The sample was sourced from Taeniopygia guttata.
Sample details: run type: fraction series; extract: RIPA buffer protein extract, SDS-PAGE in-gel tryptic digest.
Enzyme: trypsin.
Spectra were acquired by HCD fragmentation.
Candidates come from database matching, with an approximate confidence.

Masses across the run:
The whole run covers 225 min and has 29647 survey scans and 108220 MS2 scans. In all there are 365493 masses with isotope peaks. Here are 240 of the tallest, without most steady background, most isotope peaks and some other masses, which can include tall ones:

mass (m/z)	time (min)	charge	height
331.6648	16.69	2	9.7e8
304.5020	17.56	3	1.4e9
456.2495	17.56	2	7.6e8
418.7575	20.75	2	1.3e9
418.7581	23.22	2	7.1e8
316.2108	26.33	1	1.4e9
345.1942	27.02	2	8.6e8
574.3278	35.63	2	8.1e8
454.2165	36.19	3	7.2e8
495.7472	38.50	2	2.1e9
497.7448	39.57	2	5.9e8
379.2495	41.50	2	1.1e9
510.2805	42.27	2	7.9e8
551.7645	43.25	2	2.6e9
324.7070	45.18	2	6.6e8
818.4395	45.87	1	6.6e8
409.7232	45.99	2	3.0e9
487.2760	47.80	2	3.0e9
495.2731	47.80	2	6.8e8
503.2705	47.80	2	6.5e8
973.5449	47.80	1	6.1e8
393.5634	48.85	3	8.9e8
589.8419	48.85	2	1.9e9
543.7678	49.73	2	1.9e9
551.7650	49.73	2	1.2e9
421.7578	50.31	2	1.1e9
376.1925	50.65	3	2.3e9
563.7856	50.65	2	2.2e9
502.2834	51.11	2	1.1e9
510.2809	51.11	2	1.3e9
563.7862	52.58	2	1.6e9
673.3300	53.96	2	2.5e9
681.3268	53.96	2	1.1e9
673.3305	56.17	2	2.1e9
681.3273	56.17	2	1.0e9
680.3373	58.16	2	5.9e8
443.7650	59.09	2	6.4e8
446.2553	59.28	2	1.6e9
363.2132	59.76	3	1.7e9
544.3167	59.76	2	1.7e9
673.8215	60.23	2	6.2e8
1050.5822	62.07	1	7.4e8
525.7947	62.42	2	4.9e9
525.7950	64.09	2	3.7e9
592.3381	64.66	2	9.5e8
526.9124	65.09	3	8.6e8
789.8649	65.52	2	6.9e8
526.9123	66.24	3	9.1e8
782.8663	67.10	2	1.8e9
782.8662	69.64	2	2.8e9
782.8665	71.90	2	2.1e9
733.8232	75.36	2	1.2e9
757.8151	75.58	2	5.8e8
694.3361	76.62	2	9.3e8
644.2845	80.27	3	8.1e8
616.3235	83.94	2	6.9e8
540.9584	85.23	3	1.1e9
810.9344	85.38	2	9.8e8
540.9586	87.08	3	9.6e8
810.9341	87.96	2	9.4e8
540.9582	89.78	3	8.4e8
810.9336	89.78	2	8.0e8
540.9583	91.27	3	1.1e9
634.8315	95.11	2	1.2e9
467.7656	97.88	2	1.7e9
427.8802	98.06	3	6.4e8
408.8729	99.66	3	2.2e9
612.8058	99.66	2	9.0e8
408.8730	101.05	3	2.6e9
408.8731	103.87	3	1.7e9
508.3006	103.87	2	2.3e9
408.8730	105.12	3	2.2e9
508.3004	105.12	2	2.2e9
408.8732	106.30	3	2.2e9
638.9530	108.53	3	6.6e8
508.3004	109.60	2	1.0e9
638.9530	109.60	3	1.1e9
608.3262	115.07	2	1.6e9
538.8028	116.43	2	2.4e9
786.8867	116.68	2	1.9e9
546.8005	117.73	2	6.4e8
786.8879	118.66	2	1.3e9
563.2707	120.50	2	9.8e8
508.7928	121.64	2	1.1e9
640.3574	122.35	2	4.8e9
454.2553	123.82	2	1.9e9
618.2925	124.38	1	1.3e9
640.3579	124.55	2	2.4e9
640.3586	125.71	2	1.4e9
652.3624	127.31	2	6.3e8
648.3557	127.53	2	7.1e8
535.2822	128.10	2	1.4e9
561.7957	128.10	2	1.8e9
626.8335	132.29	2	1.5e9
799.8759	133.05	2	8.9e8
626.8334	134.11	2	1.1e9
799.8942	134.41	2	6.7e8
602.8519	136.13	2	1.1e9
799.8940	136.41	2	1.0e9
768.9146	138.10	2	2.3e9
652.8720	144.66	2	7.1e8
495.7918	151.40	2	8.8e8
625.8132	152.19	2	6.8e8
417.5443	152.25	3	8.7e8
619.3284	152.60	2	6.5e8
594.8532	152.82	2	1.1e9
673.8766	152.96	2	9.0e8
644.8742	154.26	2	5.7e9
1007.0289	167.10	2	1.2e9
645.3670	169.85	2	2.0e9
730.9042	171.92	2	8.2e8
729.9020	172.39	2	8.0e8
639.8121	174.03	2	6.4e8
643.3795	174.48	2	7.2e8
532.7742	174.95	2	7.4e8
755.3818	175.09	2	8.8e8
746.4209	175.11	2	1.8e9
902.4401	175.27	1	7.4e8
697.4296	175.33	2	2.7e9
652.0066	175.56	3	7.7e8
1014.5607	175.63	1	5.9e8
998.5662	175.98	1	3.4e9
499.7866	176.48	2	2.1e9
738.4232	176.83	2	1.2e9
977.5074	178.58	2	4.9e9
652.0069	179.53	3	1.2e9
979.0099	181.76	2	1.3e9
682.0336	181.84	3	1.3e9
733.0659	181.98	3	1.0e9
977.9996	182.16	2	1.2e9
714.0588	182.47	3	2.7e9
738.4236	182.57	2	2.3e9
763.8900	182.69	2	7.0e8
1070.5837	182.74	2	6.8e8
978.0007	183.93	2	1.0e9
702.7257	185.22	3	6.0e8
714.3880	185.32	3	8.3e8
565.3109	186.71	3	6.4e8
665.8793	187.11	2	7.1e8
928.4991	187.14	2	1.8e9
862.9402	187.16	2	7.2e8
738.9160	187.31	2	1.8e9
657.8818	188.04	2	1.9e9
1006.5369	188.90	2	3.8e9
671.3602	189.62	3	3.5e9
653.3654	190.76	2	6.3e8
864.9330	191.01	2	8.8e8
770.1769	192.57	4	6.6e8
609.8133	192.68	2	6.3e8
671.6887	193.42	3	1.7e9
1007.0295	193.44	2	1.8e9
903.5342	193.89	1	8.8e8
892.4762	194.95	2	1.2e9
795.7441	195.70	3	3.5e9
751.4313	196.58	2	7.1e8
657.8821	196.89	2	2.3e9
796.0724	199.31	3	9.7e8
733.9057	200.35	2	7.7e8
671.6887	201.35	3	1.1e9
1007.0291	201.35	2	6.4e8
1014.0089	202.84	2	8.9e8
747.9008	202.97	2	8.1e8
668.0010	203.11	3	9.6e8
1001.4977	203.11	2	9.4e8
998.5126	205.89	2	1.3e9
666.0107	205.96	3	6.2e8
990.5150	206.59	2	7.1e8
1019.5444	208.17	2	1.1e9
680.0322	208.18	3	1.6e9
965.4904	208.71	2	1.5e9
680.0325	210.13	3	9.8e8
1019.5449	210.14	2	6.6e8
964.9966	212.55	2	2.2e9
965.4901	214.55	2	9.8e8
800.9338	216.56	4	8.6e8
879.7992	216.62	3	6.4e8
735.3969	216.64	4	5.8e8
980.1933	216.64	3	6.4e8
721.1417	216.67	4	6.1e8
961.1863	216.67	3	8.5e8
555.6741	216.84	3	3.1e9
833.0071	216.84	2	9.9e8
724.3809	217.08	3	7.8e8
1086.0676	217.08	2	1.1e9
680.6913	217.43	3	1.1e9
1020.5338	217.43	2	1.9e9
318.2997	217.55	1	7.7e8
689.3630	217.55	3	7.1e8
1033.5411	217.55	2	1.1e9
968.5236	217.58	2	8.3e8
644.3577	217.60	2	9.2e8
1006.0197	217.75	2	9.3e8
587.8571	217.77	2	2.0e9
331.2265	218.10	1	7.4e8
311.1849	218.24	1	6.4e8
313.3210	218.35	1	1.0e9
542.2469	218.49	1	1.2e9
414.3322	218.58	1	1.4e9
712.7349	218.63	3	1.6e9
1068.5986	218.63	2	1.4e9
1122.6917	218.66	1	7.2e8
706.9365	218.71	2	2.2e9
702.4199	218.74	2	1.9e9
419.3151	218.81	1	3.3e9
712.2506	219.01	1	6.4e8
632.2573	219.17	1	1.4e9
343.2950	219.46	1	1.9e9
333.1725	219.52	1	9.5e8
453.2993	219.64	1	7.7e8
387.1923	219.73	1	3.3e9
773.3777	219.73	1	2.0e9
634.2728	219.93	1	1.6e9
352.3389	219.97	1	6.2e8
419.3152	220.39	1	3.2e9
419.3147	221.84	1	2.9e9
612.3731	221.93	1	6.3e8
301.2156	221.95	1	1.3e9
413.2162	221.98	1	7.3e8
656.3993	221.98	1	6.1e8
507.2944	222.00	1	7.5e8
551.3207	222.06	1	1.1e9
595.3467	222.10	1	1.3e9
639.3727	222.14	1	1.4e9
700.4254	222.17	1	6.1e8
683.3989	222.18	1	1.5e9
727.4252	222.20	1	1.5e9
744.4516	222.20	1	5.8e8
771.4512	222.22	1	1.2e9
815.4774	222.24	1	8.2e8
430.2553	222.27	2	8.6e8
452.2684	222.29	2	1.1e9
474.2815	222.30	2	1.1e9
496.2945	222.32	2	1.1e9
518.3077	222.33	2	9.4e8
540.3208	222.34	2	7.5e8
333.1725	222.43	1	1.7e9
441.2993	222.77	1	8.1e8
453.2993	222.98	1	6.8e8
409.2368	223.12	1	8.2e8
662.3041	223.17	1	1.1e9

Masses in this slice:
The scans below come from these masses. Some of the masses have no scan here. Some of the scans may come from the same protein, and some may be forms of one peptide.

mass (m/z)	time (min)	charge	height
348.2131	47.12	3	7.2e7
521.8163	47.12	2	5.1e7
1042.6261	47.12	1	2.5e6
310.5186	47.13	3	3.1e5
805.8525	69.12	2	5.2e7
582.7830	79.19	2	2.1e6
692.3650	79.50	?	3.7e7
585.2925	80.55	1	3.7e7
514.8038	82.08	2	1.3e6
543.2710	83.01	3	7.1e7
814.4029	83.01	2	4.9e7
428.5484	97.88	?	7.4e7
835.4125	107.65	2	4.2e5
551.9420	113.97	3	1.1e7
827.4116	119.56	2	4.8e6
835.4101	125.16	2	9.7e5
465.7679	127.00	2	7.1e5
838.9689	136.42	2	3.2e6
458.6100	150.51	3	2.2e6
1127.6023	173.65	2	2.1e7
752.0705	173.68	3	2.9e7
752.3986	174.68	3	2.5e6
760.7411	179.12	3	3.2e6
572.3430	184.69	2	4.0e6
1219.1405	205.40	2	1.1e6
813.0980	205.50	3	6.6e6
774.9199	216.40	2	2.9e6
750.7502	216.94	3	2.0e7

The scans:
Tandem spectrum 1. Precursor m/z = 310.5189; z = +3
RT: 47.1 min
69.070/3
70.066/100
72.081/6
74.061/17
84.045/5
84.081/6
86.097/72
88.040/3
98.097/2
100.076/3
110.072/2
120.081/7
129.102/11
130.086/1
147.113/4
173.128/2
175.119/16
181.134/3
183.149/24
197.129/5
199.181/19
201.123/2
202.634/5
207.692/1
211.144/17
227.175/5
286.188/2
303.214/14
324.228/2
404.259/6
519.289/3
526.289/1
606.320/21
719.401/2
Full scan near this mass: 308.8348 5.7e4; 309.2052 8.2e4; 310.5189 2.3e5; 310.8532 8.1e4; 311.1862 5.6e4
Proposed peptide: PLISDTKR 99%
Annotation:
175.12  y1
303.21  y2
404.26  y3
202.63  y3++
519.29  y4
606.32  y5
719.40  y6
211.14  b2
324.23  b3
526.29  b5
286.19  y2-NH3
183.15  a2
173.13  int(IS-CO)
199.18  int(LI-CO)
201.12  int(IS)
227.18  int(LI)
70.07  imm P
74.06  imm T
84.08  imm K-NH3
86.10  imm L/I
88.04  imm D

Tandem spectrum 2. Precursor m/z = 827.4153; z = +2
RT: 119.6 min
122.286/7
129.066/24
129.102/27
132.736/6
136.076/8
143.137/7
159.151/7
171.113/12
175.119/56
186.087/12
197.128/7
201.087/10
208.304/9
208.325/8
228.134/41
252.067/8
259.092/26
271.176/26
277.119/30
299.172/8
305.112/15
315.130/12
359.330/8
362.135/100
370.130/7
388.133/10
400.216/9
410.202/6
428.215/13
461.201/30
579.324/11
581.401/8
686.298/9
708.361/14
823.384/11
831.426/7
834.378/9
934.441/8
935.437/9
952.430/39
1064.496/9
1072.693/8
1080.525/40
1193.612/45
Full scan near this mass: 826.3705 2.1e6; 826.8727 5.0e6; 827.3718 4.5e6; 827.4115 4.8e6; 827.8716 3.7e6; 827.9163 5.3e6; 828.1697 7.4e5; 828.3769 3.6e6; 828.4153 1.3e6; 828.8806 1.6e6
Proposed peptide: (+26)-DYGVLKEDEGIAYR 85%
Annotation:
175.12  y1
579.32  y5
708.36  y6
823.38  y7
952.43  y8
1080.53  y9
1193.61  y10
305.11  b2
362.14  b3
461.20  b4
831.43  b7
934.44  y8-H2O
277.12  a2
171.11  int(GI)
136.08  imm Y
935.44  y8-H2O M+1

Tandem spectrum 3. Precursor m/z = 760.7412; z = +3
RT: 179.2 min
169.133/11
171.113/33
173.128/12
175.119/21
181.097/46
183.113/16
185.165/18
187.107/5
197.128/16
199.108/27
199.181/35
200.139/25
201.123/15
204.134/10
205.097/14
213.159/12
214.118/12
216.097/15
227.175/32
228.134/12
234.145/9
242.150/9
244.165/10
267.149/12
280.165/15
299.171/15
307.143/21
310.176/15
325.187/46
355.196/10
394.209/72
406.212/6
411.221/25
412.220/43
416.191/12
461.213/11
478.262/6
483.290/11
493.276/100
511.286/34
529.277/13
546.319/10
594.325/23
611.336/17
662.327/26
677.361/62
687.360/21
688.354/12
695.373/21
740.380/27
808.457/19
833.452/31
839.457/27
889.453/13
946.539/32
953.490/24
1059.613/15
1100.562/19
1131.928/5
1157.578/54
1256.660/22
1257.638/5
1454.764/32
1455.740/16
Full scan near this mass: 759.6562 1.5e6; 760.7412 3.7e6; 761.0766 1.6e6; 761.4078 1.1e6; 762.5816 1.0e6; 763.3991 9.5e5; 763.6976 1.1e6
Proposed peptide: (+26)-LGQSVTTIPTVGFNVETVTYK 90%
Annotation:
310.18  y2
411.22  y3
611.34  y5
740.38  y6
839.46  y7
953.49  y8
1100.56  y9
1157.58  y10
1256.66  y11
1454.76  y13
197.13  b2
325.19  b3
412.22  b4
511.29  b5
394.21  b4-H2O
493.28  b5-H2O
594.33  b6-H2O
695.37  b7-H2O
808.46  b8-H2O
169.13  a2
483.29  a5
171.11  int(PT-CO)
173.13  int(VT-CO)
181.10  int(PT-H2O)
183.11  int(VT-H2O)
187.11  int(SV)
199.11  int(PT)
201.12  int(VT)
205.10  int(GF)
214.12  int(NV)
216.10  int(QS)
355.20  int(PTVG)

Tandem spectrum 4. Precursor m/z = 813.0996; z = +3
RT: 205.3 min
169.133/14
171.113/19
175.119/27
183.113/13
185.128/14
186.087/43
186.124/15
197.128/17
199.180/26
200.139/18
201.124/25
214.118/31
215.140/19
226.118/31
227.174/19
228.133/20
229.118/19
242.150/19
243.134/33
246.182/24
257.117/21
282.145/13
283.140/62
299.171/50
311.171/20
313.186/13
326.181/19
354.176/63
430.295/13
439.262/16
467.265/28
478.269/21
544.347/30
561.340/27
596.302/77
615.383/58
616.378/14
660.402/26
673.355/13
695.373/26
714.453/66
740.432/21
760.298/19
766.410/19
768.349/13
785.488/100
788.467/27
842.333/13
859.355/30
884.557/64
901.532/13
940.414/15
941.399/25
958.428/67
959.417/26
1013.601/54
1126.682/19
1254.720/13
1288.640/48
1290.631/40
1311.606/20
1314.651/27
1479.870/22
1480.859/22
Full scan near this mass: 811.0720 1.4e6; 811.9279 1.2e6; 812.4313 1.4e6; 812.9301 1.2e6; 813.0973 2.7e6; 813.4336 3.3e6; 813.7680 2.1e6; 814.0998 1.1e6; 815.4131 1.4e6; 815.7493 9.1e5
Proposed peptide: NAIEDGC(cam)VVPGAGALEVAVANALVK 99%
Annotation:
246.18  y2
430.30  y4
544.35  y5
615.38  y6
714.45  y7
785.49  y8
884.56  y9
1013.60  y10
1126.68  y11
1479.87  y16
740.43  y16++
186.09  b2
299.17  b3
760.30  b7
859.36  b8
958.43  b9
1311.61  b14
282.15  b3-NH3
842.33  b8-NH3
940.41  b9-H2O
941.40  b9-NH3
169.13  int(VP-CO)
171.11  int(VA)
185.13  int(AI)
197.13  int(VP)
201.12  int(EV-CO)
215.14  int(IE-CO)
226.12  int(PGA)
229.12  int(EV)
242.15  int(GAL)
243.13  int(IE)
283.14  int(PGAG)
313.19  int(AGAL)
354.18  int(PGAGA)
467.27  int(PGAGAL)

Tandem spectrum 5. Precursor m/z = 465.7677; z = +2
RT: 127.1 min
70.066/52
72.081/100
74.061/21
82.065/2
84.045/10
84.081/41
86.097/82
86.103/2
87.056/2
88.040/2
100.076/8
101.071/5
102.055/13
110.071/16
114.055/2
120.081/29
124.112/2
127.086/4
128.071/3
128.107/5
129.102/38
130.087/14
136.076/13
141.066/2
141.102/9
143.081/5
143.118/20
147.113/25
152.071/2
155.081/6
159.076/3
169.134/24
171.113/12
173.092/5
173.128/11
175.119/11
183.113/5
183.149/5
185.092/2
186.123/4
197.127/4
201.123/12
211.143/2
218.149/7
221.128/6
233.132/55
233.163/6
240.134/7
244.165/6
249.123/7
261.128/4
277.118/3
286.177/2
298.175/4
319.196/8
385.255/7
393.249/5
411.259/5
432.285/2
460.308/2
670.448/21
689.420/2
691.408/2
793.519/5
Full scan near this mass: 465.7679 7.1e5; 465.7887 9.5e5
Proposed peptide: none found

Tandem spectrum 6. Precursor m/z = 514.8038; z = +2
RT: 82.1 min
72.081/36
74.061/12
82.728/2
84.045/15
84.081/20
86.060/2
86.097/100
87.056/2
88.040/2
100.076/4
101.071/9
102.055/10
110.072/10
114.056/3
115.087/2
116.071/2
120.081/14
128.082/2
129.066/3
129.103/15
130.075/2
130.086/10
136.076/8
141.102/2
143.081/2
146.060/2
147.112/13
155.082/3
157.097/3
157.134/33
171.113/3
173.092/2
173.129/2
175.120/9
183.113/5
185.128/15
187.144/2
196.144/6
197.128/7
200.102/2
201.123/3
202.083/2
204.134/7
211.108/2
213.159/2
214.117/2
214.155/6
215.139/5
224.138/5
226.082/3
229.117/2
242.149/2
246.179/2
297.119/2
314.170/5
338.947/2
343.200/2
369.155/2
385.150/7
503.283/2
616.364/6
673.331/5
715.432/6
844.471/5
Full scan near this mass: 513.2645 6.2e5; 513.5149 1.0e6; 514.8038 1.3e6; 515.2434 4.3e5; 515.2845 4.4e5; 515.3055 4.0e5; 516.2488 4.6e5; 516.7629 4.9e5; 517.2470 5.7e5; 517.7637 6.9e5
Proposed peptide: ALEVLEQVK 90%
Annotation:
147.11  y1
246.18  y2
503.28  y4
616.36  y5
715.43  y6
844.47  y7
185.13  b2
314.17  b3
129.10  y1-H2O
130.09  y1-NH3
157.13  a2
201.12  int(EV-CO)
211.11  int(EV-H2O)
213.16  int(VL)
229.12  int(EV)
72.08  imm V
84.05  imm E-H2O
84.08  imm K-NH3
86.10  imm L/I
101.07  imm Q
102.06  imm E

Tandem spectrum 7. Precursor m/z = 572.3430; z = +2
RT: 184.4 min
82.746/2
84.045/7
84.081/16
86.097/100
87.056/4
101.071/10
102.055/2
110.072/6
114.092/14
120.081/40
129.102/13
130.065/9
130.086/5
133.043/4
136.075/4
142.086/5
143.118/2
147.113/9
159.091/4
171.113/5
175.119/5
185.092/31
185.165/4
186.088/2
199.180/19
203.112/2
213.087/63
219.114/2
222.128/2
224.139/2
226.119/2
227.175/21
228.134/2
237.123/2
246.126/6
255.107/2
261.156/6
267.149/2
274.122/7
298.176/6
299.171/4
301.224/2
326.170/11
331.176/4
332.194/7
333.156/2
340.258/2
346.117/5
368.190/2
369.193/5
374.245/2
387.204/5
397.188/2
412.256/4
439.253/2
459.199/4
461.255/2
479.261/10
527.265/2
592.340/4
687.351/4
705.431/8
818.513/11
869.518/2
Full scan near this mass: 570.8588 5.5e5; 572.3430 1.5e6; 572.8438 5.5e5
Proposed peptide: (+26)-DAIILIFANK 85%
Annotation:
147.11  y1
261.16  y2
332.19  y3
479.26  y4
592.34  y5
705.43  y6
818.51  y7
213.09  b2
326.17  b3
439.25  b4
129.10  y1-H2O
130.09  y1-NH3
185.09  a2
298.18  a3
186.09  int(AN)
199.18  int(II-CO)
219.11  int(FA)
227.18  int(II)
333.16  int(FAN)
340.26  int(IIL)
374.25  int(LIF)
84.08  imm K-NH3
86.10  imm L/I
87.06  imm N
120.08  imm F

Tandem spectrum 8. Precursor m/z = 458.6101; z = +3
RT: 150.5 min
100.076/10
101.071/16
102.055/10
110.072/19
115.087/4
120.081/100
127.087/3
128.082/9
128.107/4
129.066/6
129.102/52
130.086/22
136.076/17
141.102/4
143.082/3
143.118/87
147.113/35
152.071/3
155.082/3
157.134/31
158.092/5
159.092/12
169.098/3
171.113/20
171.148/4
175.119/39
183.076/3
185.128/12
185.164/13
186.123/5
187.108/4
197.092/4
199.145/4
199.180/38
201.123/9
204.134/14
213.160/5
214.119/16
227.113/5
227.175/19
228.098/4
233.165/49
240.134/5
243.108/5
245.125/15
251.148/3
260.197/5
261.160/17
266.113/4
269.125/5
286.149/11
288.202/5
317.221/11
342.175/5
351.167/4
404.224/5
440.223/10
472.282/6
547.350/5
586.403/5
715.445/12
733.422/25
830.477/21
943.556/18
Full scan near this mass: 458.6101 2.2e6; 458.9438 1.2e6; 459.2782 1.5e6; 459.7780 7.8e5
Proposed peptide: GLFIIDEKGILR 99%
Annotation:
175.12  y1
288.20  y2
586.40  y5
715.45  y6
830.48  y7
943.56  y8
472.28  y8++
171.11  b2
158.09  y1-NH3
143.12  a2
102.06  imm E
120.08  imm F

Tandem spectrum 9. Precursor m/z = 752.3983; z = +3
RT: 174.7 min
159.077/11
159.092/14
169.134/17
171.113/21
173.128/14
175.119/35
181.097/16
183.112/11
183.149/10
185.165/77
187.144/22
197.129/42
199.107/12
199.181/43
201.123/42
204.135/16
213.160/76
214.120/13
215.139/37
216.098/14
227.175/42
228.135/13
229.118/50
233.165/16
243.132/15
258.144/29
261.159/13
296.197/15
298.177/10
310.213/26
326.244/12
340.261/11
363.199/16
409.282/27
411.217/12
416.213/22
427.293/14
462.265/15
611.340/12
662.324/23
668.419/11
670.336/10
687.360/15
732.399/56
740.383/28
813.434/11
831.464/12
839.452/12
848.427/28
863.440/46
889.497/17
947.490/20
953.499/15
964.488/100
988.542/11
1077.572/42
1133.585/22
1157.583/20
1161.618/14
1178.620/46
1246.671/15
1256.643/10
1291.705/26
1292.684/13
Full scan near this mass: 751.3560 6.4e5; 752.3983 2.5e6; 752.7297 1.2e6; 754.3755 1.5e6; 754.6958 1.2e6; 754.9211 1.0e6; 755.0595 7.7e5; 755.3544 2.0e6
Against scan 3, this peptide measures about 25.03 Da lighter. The peaks in common include that scan's y5, y6, y7, y8, y10 and y11.
Proposed peptide: LGQ(deam)SVTTIPTVGFNVETVTYK 60%; LGQSVTTIPTVGFNVETVTYK picked at isotope +1 25%
Deamidation and a 13C precursor both add about 1 Da.
Annotation (first sequence):
611.34  y5
740.38  y6
839.45  y7
953.50  y8
1157.58  y10
1256.64  y11
171.11  b2
670.34  b7-H2O

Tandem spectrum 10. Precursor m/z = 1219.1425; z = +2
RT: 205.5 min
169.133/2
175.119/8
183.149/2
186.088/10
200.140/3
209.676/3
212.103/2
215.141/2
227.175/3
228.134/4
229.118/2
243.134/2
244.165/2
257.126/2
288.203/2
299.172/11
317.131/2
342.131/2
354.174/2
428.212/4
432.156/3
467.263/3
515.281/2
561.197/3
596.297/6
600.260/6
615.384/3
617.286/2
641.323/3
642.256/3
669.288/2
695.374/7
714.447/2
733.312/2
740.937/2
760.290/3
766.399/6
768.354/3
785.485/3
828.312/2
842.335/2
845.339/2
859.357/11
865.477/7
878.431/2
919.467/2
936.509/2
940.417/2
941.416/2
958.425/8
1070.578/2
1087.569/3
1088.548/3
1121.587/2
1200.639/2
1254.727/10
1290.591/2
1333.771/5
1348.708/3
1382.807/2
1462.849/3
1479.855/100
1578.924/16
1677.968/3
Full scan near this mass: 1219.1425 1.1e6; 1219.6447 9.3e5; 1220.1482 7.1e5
Same neutral mass as scan 4, at another charge and at about the same time. Shared peaks include that scan's b3, b7, b8, b9, y6, y7, y8 and y16.
Proposed peptide: NAIEDGC(cam)VVPGAGALEVAVANALVK 99%
Annotation:
615.38  y6
714.45  y7
785.49  y8
1254.73  y13
1382.81  y15
1479.86  y16
1578.92  y17
1677.97  y18
186.09  b2
299.17  b3
428.21  b4
600.26  b6
760.29  b7
859.36  b8
958.43  b9
1462.85  y16-NH3
842.34  b8-NH3
940.42  b9-H2O
941.42  b9-NH3
215.14  int(IE-CO)
229.12  int(EV)
243.13  int(IE)
257.13  int(ANA)
354.17  int(PGAGA)
432.16  int(DGC(cam)V)
467.26  int(PGAGAL)

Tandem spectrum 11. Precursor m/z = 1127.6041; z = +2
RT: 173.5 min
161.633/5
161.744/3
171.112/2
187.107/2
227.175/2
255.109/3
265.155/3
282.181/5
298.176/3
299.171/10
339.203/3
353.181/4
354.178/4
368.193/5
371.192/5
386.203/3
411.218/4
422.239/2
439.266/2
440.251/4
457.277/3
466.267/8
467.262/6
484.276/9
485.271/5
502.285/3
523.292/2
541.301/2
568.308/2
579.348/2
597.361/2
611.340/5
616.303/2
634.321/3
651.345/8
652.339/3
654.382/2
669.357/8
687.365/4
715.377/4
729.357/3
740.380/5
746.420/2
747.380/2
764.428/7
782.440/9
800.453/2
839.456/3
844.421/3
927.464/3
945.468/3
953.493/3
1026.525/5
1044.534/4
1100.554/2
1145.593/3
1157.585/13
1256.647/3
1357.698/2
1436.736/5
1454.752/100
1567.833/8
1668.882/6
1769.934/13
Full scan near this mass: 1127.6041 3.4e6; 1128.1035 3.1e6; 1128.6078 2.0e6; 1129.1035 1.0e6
Against scan 3, this peptide measures about 26.01 Da lighter. Shared peaks include that scan's y5, y6, y7, y8, y9, y10, y11 and y13. Shifted by that mass: that scan's b3 to 299.17, b4 to 386.20, b5 to 485.27.
Proposed peptide: LGQSVTTIPTVGFNVETVTYK 99%
Annotation:
411.22  y3
611.34  y5
740.38  y6
839.46  y7
953.49  y8
1100.55  y9
1157.59  y10
1256.65  y11
1357.70  y12
1454.75  y13
1567.83  y14
1668.88  y15
1769.93  y16
171.11  b2
299.17  b3
386.20  b4
485.27  b5
687.37  b7
800.45  b8
1436.74  y13-H2O
368.19  b4-H2O
467.26  b5-H2O
568.31  b6-H2O
669.36  b7-H2O
782.44  b8-H2O
457.28  a5
187.11  int(SV)
298.18  int(PTV)

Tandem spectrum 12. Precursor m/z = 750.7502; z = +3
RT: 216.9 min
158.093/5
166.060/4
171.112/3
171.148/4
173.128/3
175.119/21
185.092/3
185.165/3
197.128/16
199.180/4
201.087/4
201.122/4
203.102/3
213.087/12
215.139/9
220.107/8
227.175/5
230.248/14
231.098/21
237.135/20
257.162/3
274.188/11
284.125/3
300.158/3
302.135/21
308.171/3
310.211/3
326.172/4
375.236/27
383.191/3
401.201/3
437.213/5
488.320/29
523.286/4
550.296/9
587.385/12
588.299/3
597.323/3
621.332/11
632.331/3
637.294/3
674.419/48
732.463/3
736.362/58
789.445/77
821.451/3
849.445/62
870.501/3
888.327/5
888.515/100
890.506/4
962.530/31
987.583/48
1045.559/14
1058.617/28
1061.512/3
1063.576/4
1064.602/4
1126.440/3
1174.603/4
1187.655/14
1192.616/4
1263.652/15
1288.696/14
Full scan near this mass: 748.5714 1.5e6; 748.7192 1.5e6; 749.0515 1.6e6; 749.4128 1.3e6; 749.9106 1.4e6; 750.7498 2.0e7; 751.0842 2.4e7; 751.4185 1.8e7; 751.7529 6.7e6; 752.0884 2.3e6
Proposed peptide: VHAELADILTEAVVDSVLTVR 99%
Annotation:
175.12  y1
274.19  y2
375.24  y3
488.32  y4
587.39  y5
674.42  y6
789.45  y7
888.52  y8
987.58  y9
1058.62  y10
1187.66  y11
1288.70  y12
237.14  b2
308.17  b3
437.21  b4
550.30  b5
621.33  b6
736.36  b7
849.45  b8
962.53  b9
1063.58  b10
1192.62  b11
1263.65  b12
632.33  b12++
158.09  y1-NH3
257.16  y2-NH3
870.50  y8-H2O
1045.56  b10-H2O
523.29  b10-H2O++
1174.60  b11-H2O
821.45  a8
171.11  int(AV)
173.13  int(TV-CO)
197.13  int(LT-H2O)
199.18  int(IL-CO)
201.09  int(AE)
201.12  int(TV)
203.10  int(TE-CO)
213.09  int(TE-H2O)
215.14  int(LT)
227.18  int(IL)
231.10  int(TE)
284.13  int(TEA-H2O)
300.16  int(LAD)
302.14  int(TEA)
401.20  int(TEAV)

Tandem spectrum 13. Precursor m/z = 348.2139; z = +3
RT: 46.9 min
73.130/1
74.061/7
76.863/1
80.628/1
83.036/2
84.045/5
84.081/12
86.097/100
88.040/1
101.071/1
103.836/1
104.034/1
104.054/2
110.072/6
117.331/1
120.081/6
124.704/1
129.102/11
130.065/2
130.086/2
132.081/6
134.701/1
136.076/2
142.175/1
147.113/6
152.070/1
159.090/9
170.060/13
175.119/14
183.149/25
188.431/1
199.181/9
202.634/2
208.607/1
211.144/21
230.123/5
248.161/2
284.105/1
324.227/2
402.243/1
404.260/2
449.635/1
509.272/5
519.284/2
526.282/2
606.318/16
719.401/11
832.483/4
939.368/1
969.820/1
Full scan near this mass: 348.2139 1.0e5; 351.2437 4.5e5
Compared with scan 1, this peptide measures about 113.09 Da heavier. The two peak together, so the shorter may have broken off the longer in the ion source. The peaks in common include that scan's y1, y3, y3++, y4, y5 and y6. Moved by the same mass: scan 1's b2 to 324.23 (b3 here).
Proposed peptide: IPLISDTKR 99%
Annotation:
175.12  y1
404.26  y3
202.63  y3++
519.28  y4
606.32  y5
719.40  y6
832.48  y7
211.14  b2
324.23  b3
183.15  a2
526.28  int(PLISD)
74.06  imm T
84.08  imm K-NH3
86.10  imm L/I
88.04  imm D

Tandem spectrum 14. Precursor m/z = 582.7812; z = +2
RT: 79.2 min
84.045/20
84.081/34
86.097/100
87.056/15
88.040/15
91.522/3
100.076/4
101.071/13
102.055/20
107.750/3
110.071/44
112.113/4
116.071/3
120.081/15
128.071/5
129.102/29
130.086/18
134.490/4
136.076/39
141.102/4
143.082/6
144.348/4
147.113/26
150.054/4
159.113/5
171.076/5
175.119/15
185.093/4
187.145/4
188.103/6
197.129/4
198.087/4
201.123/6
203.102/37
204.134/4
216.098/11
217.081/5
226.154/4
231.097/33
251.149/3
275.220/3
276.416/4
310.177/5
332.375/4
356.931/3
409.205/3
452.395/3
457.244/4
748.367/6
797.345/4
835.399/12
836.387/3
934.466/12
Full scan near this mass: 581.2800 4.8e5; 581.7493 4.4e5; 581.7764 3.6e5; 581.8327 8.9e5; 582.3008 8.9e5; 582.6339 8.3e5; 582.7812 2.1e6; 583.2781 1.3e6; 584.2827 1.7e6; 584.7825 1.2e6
Proposed peptide: TEVSSGFFYK 90%
Annotation:
147.11  y1
310.18  y2
457.24  y3
748.37  y6
835.40  y7
934.47  y8
231.10  b2
129.10  y1-H2O
130.09  y1-NH3
203.10  a2
84.05  imm E-H2O
84.08  imm K-NH3
102.06  imm E
120.08  imm F
136.08  imm Y

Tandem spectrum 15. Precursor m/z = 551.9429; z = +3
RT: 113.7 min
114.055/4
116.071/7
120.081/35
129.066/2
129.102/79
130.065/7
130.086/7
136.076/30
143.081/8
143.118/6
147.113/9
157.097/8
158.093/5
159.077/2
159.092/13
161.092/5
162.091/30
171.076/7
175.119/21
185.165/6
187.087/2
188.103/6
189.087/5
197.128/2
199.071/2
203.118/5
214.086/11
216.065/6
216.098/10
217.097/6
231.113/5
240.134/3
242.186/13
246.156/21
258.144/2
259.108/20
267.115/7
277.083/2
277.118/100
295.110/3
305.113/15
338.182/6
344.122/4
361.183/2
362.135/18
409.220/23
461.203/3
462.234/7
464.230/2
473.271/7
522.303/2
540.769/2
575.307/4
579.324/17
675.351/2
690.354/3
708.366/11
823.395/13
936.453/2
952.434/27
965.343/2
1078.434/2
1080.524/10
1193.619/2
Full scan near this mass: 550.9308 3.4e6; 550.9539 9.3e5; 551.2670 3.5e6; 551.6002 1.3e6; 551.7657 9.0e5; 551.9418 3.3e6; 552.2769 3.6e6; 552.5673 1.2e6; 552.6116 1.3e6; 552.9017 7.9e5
Same neutral mass as scan 2, in a different charge state, but 6 min earlier. The peaks in common include scan 2's b4, y1, y5, y6, y7, y8, y9 and y10.
Proposed peptide: (+26)-DYGVLKEDEGIAYR 85%
Annotation:
175.12  y1
338.18  y2
409.22  y3
522.30  y4
579.32  y5
708.37  y6
823.40  y7
952.43  y8
1080.52  y9
540.77  y9++
1193.62  y10
675.35  y12++
305.11  b2
362.14  b3
461.20  b4
158.09  y1-NH3
690.35  y6-H2O
344.12  b3-H2O
114.06  a1
277.12  a2
129.10  int(GV-CO)
157.10  int(GV)
240.13  int(KE-H2O)
242.19  int(LK)
258.14  int(KE)
136.08  imm Y

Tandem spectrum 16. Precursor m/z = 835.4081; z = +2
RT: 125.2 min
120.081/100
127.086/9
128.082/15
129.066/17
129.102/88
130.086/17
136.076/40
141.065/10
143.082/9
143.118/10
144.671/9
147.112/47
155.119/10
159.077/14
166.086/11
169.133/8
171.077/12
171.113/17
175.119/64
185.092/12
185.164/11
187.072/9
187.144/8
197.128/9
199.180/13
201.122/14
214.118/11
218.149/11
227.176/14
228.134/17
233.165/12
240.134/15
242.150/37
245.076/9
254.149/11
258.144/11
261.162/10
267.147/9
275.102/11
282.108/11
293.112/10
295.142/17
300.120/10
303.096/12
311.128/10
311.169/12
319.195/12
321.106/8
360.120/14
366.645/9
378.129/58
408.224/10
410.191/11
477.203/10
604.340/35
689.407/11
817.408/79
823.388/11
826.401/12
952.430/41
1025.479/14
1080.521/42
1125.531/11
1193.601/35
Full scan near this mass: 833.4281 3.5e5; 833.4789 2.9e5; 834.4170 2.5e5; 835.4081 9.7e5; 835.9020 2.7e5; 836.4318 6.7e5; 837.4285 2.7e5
Proposed peptide: (ac)-DYGVLKEDEGIAYR 25%
Annotation:
175.12  y1
823.39  y7
952.43  y8
1080.52  y9
1193.60  y10
321.11  b2
378.13  b3
477.20  b4
303.10  b2-H2O
360.12  b3-H2O
293.11  a2
826.40  precursor-H2O++
242.15  int(GIA)
136.08  imm Y

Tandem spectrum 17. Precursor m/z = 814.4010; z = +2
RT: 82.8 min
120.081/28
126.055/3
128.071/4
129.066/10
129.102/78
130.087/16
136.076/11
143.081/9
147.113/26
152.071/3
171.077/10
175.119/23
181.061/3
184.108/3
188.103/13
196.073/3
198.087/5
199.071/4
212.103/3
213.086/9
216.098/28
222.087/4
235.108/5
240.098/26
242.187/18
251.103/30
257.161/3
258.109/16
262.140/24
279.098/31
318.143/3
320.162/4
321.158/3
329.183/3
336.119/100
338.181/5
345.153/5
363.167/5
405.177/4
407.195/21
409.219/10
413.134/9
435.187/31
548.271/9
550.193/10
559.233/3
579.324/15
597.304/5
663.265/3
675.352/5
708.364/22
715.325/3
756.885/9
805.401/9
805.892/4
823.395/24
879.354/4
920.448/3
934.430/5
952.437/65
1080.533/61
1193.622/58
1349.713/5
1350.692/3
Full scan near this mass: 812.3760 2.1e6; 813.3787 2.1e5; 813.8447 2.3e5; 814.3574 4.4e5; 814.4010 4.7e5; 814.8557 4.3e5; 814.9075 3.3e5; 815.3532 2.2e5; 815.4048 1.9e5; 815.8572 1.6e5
Relative to scan 15, this peptide measures about 26.02 Da lighter. Shared peaks include that scan's y3, y5, y6, y7, y8, y9, y10 and y12++. Moved by the same mass: that scan's b2 to 279.10, b3 to 336.12, b4 to 435.19.
Proposed peptide: DYGVLKEDEGIAYR 99%
Annotation:
175.12  y1
338.18  y2
409.22  y3
579.32  y5
708.36  y6
823.40  y7
952.44  y8
1080.53  y9
1193.62  y10
597.30  y10++
1349.71  y12
675.35  y12++
756.89  y13++
279.10  b2
336.12  b3
435.19  b4
548.27  b5
805.40  b7
920.45  b8
321.16  y2-NH3
934.43  y8-H2O
251.10  a2
407.20  a4
805.89  precursor-NH3++
235.11  int(AY)
242.19  int(LK)
320.16  int(YGV)
136.08  imm Y

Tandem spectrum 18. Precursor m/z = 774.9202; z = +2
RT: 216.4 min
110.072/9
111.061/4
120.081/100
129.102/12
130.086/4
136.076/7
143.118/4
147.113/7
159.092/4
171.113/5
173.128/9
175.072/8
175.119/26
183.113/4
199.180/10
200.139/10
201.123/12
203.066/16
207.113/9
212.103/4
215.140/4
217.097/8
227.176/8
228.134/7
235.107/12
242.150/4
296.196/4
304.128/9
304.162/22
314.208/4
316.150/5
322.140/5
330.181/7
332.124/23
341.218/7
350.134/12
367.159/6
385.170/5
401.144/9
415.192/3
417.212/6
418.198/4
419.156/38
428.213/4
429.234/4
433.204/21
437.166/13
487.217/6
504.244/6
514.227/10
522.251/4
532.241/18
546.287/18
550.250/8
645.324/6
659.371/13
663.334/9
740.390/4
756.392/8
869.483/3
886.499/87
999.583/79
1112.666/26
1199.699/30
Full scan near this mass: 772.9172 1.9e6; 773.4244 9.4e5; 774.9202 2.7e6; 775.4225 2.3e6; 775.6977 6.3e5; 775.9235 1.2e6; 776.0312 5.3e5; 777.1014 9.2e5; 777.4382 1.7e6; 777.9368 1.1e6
Proposed peptide: DSFSLLINLLEER 99%
Annotation:
175.12  y1
304.16  y2
433.20  y3
546.29  y4
659.37  y5
886.50  y7
999.58  y8
1112.67  y9
1199.70  y10
203.07  b2
350.13  b3
437.17  b4
550.25  b5
663.33  b6
415.19  y3-H2O
756.39  y6-NH3
332.12  b3-H2O
419.16  b4-H2O
532.24  b5-H2O
645.32  b6-H2O
175.07  a2
322.14  a3
173.13  int(SL-CO)
183.11  int(SL-H2O)
199.18  int(LL-CO)
200.14  int(IN-CO)
201.12  int(SL)
207.11  int(SF-CO)
217.10  int(SF-H2O)
227.18  int(LL)
228.13  int(IN)
235.11  int(SF)
296.20  int(SLL-H2O)
314.21  int(SLL)
341.22  int(LIN)
120.08  imm F

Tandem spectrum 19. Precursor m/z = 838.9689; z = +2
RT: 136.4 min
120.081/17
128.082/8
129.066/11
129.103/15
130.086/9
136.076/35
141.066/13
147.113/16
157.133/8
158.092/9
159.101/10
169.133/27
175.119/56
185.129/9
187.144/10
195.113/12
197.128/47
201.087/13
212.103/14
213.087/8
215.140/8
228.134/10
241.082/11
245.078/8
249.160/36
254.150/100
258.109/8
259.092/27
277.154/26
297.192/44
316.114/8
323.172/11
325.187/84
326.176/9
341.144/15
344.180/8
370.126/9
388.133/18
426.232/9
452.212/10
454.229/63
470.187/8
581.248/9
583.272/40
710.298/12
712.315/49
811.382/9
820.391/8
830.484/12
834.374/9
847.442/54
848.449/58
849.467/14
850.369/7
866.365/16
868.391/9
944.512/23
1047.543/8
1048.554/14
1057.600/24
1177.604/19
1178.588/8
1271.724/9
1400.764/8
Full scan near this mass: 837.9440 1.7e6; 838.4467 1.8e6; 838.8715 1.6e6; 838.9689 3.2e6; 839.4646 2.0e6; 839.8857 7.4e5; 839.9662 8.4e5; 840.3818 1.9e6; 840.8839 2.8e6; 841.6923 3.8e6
Proposed peptide: YLETLLNSQQQLVK 90%
Annotation:
147.11  y1
830.48  y7
944.51  y8
1057.60  y9
1271.72  y11
1400.76  y12
277.15  b2
847.44  b7
129.10  y1-H2O
130.09  y1-NH3
249.16  a2
136.08  imm Y
848.45  b7 M+1

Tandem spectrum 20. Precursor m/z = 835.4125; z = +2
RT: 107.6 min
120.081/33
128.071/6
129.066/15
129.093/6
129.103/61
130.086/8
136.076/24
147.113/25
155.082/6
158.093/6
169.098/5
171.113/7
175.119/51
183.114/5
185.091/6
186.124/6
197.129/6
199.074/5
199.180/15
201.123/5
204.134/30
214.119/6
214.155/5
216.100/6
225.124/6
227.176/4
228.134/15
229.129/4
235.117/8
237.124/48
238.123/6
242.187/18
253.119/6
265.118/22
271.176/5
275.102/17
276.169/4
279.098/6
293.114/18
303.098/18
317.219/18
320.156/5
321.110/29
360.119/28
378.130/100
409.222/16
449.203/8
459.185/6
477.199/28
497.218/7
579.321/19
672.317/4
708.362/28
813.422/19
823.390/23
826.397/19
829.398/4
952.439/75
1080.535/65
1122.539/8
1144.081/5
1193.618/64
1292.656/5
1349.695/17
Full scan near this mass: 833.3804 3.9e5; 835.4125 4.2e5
Compared with scan 17, the neutral mass is about 42.02 Da heavier. Recurring here: that scan's y3, y5, y6, y7, y8, y9, y10 and y12. Shifted by that mass: that scan's b4 to 477.20.
Proposed peptide: (ac)-DYGVLKEDEGIAYR 70%
Annotation:
175.12  y1
409.22  y3
579.32  y5
708.36  y6
823.39  y7
952.44  y8
1080.54  y9
1193.62  y10
1349.70  y12
321.11  b2
378.13  b3
477.20  b4
158.09  y1-NH3
303.10  b2-H2O
360.12  b3-H2O
459.19  b4-H2O
829.40  b7-H2O
293.11  a2
449.20  a4
826.40  precursor-H2O++
171.11  int(GI)
242.19  int(LK)
136.08  imm Y

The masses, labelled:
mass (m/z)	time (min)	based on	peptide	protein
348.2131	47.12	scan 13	IPLISDTKR	PRDX1
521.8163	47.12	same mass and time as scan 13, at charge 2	IPLISDTKR	PRDX1
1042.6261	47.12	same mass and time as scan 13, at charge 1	IPLISDTKR	PRDX1
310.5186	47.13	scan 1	PLISDTKR	PRDX1
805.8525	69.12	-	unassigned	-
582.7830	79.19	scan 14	TEVSSGFFYK	Chaperonin containing TCP1 subunit 6B (H0Z3X8)
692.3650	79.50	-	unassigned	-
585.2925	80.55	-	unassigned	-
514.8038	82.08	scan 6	ALEVLEQVK	Chaperonin containing TCP1 subunit 6B (H0Z3X8)
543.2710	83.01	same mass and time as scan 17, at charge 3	DYGVLKEDEGIAYR	PRDX1
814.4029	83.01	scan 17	DYGVLKEDEGIAYR	PRDX1
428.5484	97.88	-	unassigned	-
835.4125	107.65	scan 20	(ac)-DYGVLKEDEGIAYR (uncertain)	PRDX1, if the peptide is right
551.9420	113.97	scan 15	(+26)-DYGVLKEDEGIAYR	PRDX1
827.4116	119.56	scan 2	(+26)-DYGVLKEDEGIAYR	PRDX1
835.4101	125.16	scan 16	(ac)-DYGVLKEDEGIAYR (only a guess)	PRDX1, if the peptide is right
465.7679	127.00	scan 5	unassigned	-
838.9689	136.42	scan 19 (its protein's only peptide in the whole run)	YLETLLNSQQQLVK	SNX1 (rests on one peptide)
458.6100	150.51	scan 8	GLFIIDEKGILR	PRDX1
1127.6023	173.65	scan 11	LGQSVTTIPTVGFNVETVTYK	ADP-ribosylation factor 6 (B5G0L4)
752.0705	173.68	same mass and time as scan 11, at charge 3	LGQSVTTIPTVGFNVETVTYK	ADP-ribosylation factor 6 (B5G0L4)
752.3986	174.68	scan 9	LGQ(deam)SVTTIPTVGFNVETVTYK (uncertain)	ADP-ribosylation factor 6 (B5G0L4)
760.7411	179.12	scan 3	(+26)-LGQSVTTIPTVGFNVETVTYK	ADP-ribosylation factor 6 (B5G0L4)
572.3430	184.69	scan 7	(+26)-DAIILIFANK	ADP-ribosylation factor 6 (B5G0L4)
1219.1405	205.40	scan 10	NAIEDGC(cam)VVPGAGALEVAVANALVK	Chaperonin containing TCP1 subunit 6B (H0Z3X8)
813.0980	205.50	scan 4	NAIEDGC(cam)VVPGAGALEVAVANALVK	Chaperonin containing TCP1 subunit 6B (H0Z3X8)
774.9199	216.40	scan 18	DSFSLLINLLEER	ARL15
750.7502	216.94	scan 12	VHAELADILTEAVVDSVLTVR	Chaperonin containing TCP1 subunit 6B (H0Z3X8)

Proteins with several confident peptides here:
- Scans 1, 2, 8, 13, 15 and 17: 4 peptides of Peroxiredoxin-1 (PRDX1, H0ZCB9). These scans cover residues 102-110 and 115-140 of its 222 residues. Scans 16 and 20 may belong here too.
- Scans 3, 7, 9 and 11: 2 peptides of ADP-ribosylation factor 6 (B5G0L4). These scans cover residues 35-55 and 114-123 of its 175 residues.
- Scans 4, 6, 10, 12 and 14: 4 peptides of Chaperonin containing TCP1 subunit 6B (LOC100225248, H0Z3X8). These scans cover residues 129-137, 159-179, 241-250 and 399-423 of its 515 residues.